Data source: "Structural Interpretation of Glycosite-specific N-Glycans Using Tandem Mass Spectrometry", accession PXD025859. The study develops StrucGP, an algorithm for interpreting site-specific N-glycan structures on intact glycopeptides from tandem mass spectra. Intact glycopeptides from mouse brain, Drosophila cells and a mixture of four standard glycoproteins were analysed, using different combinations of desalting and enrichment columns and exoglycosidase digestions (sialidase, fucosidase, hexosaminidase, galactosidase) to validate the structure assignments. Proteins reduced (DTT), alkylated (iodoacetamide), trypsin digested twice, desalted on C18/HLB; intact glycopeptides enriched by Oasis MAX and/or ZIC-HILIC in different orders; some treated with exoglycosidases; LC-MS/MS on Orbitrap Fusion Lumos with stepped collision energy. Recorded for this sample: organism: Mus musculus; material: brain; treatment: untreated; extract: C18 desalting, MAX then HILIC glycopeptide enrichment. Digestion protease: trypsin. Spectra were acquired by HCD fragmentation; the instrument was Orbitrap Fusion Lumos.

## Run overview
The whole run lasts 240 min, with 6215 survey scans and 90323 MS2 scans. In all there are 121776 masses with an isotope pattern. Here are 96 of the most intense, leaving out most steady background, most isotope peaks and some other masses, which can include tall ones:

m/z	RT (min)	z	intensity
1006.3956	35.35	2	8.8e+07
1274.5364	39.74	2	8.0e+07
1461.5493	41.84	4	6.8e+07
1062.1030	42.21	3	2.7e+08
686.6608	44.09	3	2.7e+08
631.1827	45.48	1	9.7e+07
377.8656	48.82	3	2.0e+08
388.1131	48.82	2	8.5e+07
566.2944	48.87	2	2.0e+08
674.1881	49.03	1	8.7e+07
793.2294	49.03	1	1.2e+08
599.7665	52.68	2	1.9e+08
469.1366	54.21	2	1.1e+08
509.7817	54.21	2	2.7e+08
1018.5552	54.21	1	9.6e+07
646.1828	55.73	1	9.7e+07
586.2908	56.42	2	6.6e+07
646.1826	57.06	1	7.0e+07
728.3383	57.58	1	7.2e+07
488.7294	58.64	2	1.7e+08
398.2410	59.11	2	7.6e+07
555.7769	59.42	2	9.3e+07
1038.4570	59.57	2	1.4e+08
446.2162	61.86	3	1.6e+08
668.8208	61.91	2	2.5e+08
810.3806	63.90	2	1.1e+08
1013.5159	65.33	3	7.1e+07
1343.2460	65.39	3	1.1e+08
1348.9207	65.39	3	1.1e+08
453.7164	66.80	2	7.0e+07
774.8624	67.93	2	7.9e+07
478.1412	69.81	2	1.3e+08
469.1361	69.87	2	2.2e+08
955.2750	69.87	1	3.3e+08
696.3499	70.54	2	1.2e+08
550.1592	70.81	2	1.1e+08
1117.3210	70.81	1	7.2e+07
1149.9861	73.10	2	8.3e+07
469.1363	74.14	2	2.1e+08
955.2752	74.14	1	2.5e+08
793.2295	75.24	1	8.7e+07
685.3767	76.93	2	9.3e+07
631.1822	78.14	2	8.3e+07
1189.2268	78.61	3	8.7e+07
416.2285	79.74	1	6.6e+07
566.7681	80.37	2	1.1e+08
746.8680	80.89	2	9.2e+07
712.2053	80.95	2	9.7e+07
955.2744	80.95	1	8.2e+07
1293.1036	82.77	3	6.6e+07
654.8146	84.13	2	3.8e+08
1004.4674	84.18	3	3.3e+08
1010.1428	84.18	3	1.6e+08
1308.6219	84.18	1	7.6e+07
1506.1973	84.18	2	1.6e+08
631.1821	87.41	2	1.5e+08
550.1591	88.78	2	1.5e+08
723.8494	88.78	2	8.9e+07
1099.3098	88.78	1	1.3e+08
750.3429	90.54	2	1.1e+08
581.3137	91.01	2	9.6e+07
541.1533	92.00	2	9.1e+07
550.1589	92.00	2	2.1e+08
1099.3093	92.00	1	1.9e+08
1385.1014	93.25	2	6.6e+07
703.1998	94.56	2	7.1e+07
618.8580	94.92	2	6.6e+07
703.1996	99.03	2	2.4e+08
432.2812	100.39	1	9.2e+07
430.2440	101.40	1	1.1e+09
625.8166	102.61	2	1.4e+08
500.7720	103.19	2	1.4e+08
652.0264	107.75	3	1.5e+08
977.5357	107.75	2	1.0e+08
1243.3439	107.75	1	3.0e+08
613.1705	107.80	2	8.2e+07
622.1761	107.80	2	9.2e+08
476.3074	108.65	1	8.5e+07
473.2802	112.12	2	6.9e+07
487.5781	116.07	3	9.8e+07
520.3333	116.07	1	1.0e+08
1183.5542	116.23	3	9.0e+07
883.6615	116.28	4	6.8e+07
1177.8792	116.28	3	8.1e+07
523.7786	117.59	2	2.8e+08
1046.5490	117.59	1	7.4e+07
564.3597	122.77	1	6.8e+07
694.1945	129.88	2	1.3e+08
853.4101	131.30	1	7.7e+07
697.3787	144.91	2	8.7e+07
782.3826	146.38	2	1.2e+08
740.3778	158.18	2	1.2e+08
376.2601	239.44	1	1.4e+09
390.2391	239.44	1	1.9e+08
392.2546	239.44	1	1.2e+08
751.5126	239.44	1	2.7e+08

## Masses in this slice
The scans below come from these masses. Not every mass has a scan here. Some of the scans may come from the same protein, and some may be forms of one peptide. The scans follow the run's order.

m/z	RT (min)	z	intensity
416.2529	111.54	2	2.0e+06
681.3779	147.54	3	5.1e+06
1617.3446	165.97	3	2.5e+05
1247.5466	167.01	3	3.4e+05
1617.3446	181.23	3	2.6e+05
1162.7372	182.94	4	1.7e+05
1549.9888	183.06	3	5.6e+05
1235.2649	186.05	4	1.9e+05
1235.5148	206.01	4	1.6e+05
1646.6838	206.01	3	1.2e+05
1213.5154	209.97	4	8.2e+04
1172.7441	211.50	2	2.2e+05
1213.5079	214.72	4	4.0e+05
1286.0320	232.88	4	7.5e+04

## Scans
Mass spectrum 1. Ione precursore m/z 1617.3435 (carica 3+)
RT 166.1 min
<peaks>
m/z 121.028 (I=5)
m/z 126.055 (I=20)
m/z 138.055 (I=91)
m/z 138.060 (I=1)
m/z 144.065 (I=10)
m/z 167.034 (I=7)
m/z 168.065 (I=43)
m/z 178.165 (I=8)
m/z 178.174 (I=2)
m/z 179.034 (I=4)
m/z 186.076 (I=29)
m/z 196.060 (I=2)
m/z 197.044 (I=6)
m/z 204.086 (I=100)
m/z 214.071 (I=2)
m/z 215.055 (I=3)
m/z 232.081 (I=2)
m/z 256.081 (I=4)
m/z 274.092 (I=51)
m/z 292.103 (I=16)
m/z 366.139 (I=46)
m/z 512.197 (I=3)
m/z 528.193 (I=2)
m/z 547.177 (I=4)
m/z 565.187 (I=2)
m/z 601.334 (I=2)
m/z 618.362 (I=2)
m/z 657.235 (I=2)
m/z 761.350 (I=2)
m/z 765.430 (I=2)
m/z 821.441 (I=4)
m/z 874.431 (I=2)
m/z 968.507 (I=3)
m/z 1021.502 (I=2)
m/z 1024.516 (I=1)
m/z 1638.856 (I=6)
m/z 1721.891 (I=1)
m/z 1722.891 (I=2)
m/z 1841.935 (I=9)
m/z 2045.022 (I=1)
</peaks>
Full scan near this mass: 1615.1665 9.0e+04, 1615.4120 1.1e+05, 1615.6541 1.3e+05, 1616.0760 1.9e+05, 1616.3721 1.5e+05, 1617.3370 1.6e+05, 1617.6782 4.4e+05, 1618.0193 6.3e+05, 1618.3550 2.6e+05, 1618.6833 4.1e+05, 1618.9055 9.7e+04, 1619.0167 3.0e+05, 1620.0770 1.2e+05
Peak labels: 618.362 [y5], 765.430 [y6], 761.350 [b7], 874.431 [b8], 1021.502 [b9], 601.334 [y5-NH3], 138.055 [ox HexNAc fragment], 144.065 [ox HexNAc fragment], 168.065 [ox HexNAc-2H2O], 186.076 [ox HexNAc-H2O], 204.086 [ox HexNAc], 274.092 [ox NeuAc-H2O], 292.103 [ox NeuAc], 366.139 [ox HexHexNAc], 512.197 [ox HexHexNAcFuc], 528.193 [ox Hex2HexNAc], 657.235 [ox HexHexNAcNeuAc], 1638.856 [Y0], 1841.935 [Y1], 2045.022 [Y2]
Likeliest peptide: MTQESALIFPFLN[+3210.1373]K picked at isotope +1
Match confidence: 90%
Also possible: none in contention
From: Cell adhesion molecule 3 (Cadm3, Q99N28)

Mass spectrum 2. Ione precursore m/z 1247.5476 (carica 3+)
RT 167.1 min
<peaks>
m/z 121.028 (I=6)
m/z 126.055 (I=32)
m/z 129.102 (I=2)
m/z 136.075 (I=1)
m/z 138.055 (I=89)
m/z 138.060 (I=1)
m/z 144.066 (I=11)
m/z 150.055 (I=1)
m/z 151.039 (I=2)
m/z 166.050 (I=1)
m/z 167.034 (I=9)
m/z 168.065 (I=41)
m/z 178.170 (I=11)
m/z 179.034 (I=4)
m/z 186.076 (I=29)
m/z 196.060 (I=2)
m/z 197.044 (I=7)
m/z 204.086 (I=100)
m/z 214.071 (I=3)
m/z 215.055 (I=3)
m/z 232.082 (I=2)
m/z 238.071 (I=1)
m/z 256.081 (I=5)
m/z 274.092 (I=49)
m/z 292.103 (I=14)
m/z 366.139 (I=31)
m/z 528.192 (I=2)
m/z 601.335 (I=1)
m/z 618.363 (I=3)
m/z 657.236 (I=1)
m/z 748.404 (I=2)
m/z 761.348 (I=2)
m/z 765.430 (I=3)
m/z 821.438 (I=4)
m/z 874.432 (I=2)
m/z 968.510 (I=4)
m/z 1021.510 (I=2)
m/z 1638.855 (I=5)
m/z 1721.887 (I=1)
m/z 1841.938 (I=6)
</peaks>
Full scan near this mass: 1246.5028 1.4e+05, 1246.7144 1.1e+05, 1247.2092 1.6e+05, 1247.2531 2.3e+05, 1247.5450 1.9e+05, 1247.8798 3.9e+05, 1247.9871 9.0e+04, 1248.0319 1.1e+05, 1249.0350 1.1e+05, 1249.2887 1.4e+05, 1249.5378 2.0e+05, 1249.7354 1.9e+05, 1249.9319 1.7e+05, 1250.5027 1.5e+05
Peak labels: 618.363 [y5], 765.430 [y6], 761.348 [b7], 874.432 [b8], 1021.510 [b9], 129.102 [y1-H2O], 601.335 [y5-NH3], 748.404 [y6-NH3], 138.055 [ox HexNAc fragment], 144.066 [ox HexNAc fragment], 168.065 [ox HexNAc-2H2O], 186.076 [ox HexNAc-H2O], 204.086 [ox HexNAc], 274.092 [ox NeuAc-H2O], 292.103 [ox NeuAc], 366.139 [ox HexHexNAc], 528.192 [ox Hex2HexNAc], 657.236 [ox HexHexNAcNeuAc], 1638.855 [Y0], 1841.938 [Y1]
Likeliest peptide: MTQESALIFPFLN[+2100.7615]K picked at isotope +1
Match confidence: 90%
Also possible: none in contention
From: Cell adhesion molecule 3 (Cadm3, Q99N28)

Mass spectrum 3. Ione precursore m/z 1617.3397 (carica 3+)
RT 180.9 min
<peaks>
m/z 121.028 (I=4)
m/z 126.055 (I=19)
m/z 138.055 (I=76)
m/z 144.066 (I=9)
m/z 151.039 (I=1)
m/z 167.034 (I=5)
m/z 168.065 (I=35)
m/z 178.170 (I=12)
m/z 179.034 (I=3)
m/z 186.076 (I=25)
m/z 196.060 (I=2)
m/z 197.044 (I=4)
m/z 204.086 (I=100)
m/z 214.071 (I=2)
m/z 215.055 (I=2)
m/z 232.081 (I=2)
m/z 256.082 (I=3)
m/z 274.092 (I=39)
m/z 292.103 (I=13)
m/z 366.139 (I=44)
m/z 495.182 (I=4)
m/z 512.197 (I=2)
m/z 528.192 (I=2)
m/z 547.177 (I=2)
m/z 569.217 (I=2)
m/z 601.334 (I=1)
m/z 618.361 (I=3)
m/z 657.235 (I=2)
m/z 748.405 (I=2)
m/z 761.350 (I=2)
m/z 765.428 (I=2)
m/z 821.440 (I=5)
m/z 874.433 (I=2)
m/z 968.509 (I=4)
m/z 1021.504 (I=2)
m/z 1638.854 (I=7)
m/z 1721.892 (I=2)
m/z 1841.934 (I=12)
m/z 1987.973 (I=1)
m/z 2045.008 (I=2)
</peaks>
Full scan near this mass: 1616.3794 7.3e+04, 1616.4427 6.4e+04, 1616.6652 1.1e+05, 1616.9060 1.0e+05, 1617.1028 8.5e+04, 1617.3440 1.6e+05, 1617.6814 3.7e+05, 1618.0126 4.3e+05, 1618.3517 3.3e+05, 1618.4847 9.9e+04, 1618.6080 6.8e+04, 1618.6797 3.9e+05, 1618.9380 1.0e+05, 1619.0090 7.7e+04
Peak labels: 618.361 [y5], 765.428 [y6], 761.350 [b7], 874.433 [b8], 1021.504 [b9], 601.334 [y5-NH3], 748.405 [y6-NH3], 138.055 [ox HexNAc fragment], 144.066 [ox HexNAc fragment], 168.065 [ox HexNAc-2H2O], 186.076 [ox HexNAc-H2O], 204.086 [ox HexNAc], 274.092 [ox NeuAc-H2O], 292.103 [ox NeuAc], 366.139 [ox HexHexNAc], 512.197 [ox HexHexNAcFuc], 528.192 [ox Hex2HexNAc], 657.235 [ox HexHexNAcNeuAc], 1638.854 [Y0], 1841.934 [Y1], 2045.008 [Y2]
Likeliest peptide: MTQESALIFPFLN[+3210.1373]K picked at isotope +1
Match confidence: 90%
Also possible: none in contention
From: Cell adhesion molecule 3 (Cadm3, Q99N28)

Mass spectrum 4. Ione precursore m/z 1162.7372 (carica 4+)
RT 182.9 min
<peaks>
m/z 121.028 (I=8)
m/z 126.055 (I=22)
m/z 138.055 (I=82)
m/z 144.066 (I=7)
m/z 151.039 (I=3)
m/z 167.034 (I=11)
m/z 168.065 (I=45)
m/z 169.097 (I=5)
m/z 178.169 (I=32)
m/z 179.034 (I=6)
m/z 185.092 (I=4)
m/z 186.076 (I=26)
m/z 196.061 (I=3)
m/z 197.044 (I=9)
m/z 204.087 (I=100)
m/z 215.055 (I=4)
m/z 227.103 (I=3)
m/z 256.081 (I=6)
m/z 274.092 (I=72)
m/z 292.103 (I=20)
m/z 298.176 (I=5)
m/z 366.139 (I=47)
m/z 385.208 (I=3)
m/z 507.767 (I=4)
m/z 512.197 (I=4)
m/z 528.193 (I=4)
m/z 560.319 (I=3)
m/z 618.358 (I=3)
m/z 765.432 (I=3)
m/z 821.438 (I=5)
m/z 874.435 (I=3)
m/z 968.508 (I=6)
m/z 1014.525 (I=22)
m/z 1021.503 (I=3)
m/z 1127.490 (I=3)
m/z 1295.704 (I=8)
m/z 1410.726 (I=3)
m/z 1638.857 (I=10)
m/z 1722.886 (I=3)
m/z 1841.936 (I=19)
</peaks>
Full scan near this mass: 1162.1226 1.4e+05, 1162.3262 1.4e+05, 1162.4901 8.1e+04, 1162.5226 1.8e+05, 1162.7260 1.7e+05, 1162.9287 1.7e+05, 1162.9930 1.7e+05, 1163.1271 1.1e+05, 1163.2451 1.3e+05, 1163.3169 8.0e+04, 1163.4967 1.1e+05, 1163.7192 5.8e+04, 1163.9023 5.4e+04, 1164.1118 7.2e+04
Peak labels: nothing assigned
Likeliest peptide: no confident match

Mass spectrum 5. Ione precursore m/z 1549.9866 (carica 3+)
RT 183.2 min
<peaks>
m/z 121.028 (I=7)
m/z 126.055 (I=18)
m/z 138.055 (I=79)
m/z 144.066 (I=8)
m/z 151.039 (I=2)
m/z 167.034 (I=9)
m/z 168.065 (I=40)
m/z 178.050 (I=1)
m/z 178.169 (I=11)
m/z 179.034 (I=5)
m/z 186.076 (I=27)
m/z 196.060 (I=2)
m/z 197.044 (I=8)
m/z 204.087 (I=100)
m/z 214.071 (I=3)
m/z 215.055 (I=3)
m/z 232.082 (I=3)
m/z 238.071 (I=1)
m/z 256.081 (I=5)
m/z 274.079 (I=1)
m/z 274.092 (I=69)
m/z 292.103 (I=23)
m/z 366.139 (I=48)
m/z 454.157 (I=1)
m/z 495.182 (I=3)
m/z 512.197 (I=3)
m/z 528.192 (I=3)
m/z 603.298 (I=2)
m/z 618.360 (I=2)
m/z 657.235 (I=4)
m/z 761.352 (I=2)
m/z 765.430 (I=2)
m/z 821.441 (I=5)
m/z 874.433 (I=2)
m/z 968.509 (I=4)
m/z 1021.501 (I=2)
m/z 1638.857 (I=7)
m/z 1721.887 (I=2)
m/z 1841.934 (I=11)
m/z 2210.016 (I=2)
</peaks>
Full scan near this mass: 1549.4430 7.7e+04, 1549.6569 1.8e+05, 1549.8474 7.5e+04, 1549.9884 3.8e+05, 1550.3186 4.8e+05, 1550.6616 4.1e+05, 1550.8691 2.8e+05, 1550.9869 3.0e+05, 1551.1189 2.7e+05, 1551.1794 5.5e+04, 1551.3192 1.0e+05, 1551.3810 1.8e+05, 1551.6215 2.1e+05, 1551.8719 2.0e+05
Peak labels: 618.360 [y5], 765.430 [y6], 761.352 [b7], 874.433 [b8], 1021.501 [b9], 138.055 [ox HexNAc fragment], 144.066 [ox HexNAc fragment], 168.065 [ox HexNAc-2H2O], 186.076 [ox HexNAc-H2O], 204.087 [ox HexNAc], 274.092 [ox NeuAc-H2O], 292.103 [ox NeuAc], 366.139 [ox HexHexNAc], 512.197 [ox HexHexNAcFuc], 528.192 [ox Hex2HexNAc], 657.235 [ox HexHexNAcNeuAc], 1638.857 [Y0], 1841.934 [Y1]
Likeliest peptide: MTQESALIFPFLN[+3007.0580]K picked at isotope +2
Match confidence: 90%
Also possible: none in contention
From: Cell adhesion molecule 3 (Cadm3, Q99N28)

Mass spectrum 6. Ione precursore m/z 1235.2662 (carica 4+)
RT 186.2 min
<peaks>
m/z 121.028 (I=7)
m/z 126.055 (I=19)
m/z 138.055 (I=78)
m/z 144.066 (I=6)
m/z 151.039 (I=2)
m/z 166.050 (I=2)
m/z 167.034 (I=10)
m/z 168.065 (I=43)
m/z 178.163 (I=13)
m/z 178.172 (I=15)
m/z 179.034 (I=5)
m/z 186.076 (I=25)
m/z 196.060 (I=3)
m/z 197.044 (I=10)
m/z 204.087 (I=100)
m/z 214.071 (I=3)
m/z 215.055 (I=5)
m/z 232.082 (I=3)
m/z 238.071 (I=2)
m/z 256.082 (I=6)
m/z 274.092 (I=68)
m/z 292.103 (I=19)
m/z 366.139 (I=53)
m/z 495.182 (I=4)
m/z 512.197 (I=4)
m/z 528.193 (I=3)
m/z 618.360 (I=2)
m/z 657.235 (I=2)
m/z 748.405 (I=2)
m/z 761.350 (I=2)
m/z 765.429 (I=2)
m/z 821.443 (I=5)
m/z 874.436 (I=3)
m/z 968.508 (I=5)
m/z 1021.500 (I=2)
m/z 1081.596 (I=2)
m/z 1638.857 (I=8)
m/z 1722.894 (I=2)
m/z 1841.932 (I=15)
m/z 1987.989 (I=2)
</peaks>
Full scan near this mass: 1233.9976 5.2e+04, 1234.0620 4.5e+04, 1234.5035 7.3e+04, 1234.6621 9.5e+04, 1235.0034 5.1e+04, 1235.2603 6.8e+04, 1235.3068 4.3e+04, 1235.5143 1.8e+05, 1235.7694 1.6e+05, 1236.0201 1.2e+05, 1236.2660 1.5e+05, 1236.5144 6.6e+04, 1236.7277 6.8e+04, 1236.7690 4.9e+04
Peak labels: 618.360 [y5], 765.429 [y6], 761.350 [b7], 874.436 [b8], 1021.500 [b9], 748.405 [y6-NH3], 138.055 [ox HexNAc fragment], 144.066 [ox HexNAc fragment], 168.065 [ox HexNAc-2H2O], 186.076 [ox HexNAc-H2O], 204.087 [ox HexNAc], 274.092 [ox NeuAc-H2O], 292.103 [ox NeuAc], 366.139 [ox HexHexNAc], 512.197 [ox HexHexNAcFuc], 528.193 [ox Hex2HexNAc], 657.235 [ox HexHexNAcNeuAc], 1638.857 [Y0], 1841.932 [Y1], 1987.989 [Y1+Fuc]
Likeliest peptide: MTQESALIFPFLN[+3298.1534]K picked at isotope +1
Match confidence: 90%
Also possible: none in contention
From: Cell adhesion molecule 3 (Cadm3, Q99N28)

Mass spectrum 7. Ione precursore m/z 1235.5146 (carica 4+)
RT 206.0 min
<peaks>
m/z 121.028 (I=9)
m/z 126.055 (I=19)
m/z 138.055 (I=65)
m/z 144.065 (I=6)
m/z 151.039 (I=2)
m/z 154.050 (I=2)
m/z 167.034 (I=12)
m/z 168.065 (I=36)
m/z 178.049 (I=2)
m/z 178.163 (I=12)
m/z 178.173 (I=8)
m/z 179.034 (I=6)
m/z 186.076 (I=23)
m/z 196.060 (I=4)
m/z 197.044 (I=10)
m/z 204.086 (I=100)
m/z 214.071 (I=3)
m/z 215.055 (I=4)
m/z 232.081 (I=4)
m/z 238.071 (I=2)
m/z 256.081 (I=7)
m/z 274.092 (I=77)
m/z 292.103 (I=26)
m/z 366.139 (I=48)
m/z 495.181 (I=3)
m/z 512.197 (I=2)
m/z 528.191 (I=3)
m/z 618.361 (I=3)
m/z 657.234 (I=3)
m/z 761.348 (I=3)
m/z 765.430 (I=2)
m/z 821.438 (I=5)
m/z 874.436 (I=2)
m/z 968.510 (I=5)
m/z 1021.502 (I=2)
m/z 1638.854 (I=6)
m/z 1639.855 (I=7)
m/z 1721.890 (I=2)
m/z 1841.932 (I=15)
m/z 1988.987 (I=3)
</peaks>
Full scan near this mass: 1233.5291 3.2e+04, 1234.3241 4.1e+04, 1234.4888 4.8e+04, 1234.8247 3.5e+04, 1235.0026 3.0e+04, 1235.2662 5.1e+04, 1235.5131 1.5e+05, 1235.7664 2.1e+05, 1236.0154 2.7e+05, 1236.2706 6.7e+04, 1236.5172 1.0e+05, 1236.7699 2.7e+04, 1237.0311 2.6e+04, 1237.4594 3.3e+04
Peak labels: 618.361 [y5], 765.430 [y6], 761.348 [b7], 874.436 [b8], 1021.502 [b9], 138.055 [ox HexNAc fragment], 144.065 [ox HexNAc fragment], 168.065 [ox HexNAc-2H2O], 186.076 [ox HexNAc-H2O], 204.086 [ox HexNAc], 274.092 [ox NeuAc-H2O], 292.103 [ox NeuAc], 366.139 [ox HexHexNAc], 512.197 [ox HexHexNAcFuc], 528.191 [ox Hex2HexNAc], 657.234 [ox HexHexNAcNeuAc], 1638.854 [Y0], 1841.932 [Y1], 1639.855 [Y0 isotope]
Likeliest peptide: MTQESALIFPFLN[+3298.1534]K picked at isotope +2
Match confidence: 90%
Also possible: none in contention
From: Cell adhesion molecule 3 (Cadm3, Q99N28)

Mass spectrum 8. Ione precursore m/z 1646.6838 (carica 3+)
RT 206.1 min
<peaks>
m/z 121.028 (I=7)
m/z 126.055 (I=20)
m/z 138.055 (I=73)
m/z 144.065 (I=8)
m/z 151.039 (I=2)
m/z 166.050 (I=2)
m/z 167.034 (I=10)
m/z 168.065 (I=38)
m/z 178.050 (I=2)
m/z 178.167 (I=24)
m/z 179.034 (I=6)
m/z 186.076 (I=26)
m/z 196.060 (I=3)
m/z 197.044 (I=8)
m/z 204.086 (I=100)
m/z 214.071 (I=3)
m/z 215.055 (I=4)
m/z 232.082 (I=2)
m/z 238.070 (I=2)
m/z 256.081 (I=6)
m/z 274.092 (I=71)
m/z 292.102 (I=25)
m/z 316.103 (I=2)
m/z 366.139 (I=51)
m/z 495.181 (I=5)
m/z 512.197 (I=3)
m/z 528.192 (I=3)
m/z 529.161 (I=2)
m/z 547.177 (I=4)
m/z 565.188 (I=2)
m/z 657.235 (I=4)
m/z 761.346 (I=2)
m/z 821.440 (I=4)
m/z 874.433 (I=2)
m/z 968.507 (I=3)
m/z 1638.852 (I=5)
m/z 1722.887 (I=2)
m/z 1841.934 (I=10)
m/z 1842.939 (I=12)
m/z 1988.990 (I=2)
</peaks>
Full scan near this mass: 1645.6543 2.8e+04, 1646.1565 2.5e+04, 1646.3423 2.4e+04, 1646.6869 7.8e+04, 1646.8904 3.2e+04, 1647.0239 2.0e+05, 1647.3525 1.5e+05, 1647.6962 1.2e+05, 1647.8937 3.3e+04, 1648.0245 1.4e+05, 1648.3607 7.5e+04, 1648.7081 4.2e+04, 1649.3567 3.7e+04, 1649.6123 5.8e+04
Peak labels: nothing assigned
Likeliest peptide: no confident match

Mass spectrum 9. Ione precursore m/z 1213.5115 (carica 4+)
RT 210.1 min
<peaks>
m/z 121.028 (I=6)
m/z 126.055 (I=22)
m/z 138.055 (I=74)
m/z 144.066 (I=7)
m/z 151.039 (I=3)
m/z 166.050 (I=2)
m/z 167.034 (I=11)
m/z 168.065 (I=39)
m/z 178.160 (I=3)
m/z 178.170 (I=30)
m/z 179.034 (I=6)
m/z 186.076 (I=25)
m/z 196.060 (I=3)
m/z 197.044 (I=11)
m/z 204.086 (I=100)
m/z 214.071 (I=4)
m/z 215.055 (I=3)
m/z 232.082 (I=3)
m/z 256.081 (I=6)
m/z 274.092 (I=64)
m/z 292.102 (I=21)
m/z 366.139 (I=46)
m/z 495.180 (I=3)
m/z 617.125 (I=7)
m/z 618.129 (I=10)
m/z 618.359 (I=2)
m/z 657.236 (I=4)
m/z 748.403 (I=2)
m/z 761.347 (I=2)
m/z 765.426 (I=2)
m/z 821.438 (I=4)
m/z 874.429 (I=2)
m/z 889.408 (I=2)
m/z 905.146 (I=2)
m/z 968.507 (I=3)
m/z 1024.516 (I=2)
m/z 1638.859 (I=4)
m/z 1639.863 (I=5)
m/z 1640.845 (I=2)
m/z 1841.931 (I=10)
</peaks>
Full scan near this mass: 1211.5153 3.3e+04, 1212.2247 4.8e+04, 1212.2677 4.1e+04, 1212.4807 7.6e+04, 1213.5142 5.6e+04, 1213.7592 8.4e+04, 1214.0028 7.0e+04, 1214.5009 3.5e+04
Peak labels: 618.359 [y5], 765.426 [y6], 761.347 [b7], 874.429 [b8], 748.403 [y6-NH3], 138.055 [ox HexNAc fragment], 144.066 [ox HexNAc fragment], 168.065 [ox HexNAc-2H2O], 186.076 [ox HexNAc-H2O], 204.086 [ox HexNAc], 274.092 [ox NeuAc-H2O], 292.102 [ox NeuAc], 366.139 [ox HexHexNAc], 657.236 [ox HexHexNAcNeuAc], 1638.859 [Y0], 1841.931 [Y1], 1639.863 [Y0 isotope]
Likeliest peptide: MTQESALIFPFLN[+3210.1373]K picked at isotope +2
Match confidence: 90%
Also possible: none in contention
From: Cell adhesion molecule 3 (Cadm3, Q99N28)

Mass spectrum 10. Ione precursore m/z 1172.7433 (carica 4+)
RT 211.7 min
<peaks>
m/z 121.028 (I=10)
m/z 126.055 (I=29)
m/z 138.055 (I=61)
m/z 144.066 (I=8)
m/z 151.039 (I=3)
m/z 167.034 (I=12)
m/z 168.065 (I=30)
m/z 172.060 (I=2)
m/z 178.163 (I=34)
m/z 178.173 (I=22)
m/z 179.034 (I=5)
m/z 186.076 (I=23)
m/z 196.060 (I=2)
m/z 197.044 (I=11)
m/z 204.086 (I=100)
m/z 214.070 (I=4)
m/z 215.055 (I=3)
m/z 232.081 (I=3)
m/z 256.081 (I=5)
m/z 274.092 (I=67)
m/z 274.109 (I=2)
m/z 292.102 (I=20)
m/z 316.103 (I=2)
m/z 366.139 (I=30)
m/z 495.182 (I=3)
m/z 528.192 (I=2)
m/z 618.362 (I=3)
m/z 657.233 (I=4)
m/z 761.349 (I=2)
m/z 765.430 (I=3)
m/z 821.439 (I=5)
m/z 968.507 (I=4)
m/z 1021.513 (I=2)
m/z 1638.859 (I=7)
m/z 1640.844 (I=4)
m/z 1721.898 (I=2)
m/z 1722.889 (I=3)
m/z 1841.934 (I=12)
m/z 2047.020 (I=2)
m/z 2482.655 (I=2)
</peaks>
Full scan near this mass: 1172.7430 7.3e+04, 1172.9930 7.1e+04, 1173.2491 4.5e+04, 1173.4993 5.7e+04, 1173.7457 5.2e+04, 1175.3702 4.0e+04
Peak labels: 618.362 [y5], 765.430 [y6], 761.349 [b7], 1021.513 [b9], 138.055 [ox HexNAc fragment], 144.066 [ox HexNAc fragment], 168.065 [ox HexNAc-2H2O], 186.076 [ox HexNAc-H2O], 204.086 [ox HexNAc], 274.092 [ox NeuAc-H2O], 292.102 [ox NeuAc], 366.139 [ox HexHexNAc], 528.192 [ox Hex2HexNAc], 657.233 [ox HexHexNAcNeuAc], 1638.859 [Y0], 1841.934 [Y1]
Likeliest peptide: MTQESALIFPFLN[+3048.0845]K picked at isotope +1
Match confidence: 90%
Also possible: none in contention
From: Cell adhesion molecule 3 (Cadm3, Q99N28)

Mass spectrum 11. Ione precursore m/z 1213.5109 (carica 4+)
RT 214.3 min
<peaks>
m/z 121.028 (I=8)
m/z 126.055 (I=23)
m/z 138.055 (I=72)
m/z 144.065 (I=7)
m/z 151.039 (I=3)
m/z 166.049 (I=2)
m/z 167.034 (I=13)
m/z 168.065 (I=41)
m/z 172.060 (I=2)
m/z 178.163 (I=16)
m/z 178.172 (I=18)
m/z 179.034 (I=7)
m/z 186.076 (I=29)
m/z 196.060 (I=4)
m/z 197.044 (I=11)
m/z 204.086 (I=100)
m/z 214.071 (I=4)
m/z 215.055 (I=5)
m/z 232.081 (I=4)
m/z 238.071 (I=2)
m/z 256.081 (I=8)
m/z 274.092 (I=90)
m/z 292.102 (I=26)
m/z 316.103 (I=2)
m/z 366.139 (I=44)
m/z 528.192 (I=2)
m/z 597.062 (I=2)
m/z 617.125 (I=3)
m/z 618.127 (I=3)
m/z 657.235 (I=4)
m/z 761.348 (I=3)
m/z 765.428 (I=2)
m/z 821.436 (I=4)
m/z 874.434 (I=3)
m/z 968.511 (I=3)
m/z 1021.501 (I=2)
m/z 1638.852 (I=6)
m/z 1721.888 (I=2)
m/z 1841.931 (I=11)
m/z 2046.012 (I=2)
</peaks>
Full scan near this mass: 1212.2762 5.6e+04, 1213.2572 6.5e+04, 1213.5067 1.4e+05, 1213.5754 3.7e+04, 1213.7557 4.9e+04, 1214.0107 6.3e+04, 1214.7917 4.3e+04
Peak labels: 765.428 [y6], 761.348 [b7], 874.434 [b8], 1021.501 [b9], 138.055 [ox HexNAc fragment], 144.065 [ox HexNAc fragment], 168.065 [ox HexNAc-2H2O], 186.076 [ox HexNAc-H2O], 204.086 [ox HexNAc], 274.092 [ox NeuAc-H2O], 292.102 [ox NeuAc], 366.139 [ox HexHexNAc], 528.192 [ox Hex2HexNAc], 657.235 [ox HexHexNAcNeuAc], 1638.852 [Y0], 1841.931 [Y1]
Likeliest peptide: MTQESALIFPFLN[+3210.1373]K picked at isotope +2
Match confidence: 90%
Also possible: none in contention
From: Cell adhesion molecule 3 (Cadm3, Q99N28)

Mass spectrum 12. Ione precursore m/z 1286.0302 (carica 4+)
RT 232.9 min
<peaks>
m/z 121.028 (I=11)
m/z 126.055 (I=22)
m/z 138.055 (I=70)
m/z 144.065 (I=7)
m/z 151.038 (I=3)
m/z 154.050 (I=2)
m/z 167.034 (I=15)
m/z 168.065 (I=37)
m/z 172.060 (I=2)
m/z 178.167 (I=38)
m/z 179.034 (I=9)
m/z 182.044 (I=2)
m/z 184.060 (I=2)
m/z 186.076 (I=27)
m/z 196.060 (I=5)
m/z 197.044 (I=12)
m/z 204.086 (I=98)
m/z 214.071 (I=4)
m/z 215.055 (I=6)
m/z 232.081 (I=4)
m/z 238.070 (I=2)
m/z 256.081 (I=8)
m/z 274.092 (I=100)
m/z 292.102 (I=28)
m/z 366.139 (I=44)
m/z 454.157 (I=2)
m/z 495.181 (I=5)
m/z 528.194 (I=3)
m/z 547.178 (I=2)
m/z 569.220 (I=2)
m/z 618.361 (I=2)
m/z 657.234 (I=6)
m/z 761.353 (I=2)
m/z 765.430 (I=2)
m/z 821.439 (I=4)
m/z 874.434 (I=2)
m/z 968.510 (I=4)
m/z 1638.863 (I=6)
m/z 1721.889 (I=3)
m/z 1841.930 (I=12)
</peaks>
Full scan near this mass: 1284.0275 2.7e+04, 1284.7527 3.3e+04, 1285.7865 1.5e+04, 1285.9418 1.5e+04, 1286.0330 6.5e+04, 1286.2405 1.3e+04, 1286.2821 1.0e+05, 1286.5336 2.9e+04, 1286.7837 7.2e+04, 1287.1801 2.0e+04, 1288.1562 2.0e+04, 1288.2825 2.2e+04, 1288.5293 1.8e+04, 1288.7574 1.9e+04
Peak labels: 618.361 [y5], 765.430 [y6], 761.353 [b7], 874.434 [b8], 138.055 [ox HexNAc fragment], 144.065 [ox HexNAc fragment], 168.065 [ox HexNAc-2H2O], 186.076 [ox HexNAc-H2O], 204.086 [ox HexNAc], 274.092 [ox NeuAc-H2O], 292.102 [ox NeuAc], 366.139 [ox HexHexNAc], 528.194 [ox Hex2HexNAc], 657.234 [ox HexHexNAcNeuAc], 1638.863 [Y0], 1841.930 [Y1]
Likeliest peptide: MTQESALIFPFLN[+3501.2328]K picked at isotope +1
Match confidence: 90%
Also possible: none in contention
From: Cell adhesion molecule 3 (Cadm3, Q99N28)

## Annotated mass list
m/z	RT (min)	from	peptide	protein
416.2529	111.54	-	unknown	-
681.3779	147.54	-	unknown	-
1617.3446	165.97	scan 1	MTQESALIFPFLN[+3210.1373]K picked at isotope +1	Cadm3
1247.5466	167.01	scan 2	MTQESALIFPFLN[+2100.7615]K picked at isotope +1	Cadm3
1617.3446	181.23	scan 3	MTQESALIFPFLN[+3210.1373]K picked at isotope +1	Cadm3
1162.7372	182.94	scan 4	unknown	-
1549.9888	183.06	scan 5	MTQESALIFPFLN[+3007.0580]K picked at isotope +2	Cadm3
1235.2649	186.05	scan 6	MTQESALIFPFLN[+3298.1534]K picked at isotope +1	Cadm3
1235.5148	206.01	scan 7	MTQESALIFPFLN[+3298.1534]K picked at isotope +2	Cadm3
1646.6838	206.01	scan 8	unknown	-
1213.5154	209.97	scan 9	MTQESALIFPFLN[+3210.1373]K picked at isotope +2	Cadm3
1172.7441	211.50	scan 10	MTQESALIFPFLN[+3048.0845]K picked at isotope +1	Cadm3
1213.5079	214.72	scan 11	MTQESALIFPFLN[+3210.1373]K picked at isotope +2	Cadm3
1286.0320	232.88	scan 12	MTQESALIFPFLN[+3501.2328]K picked at isotope +1	Cadm3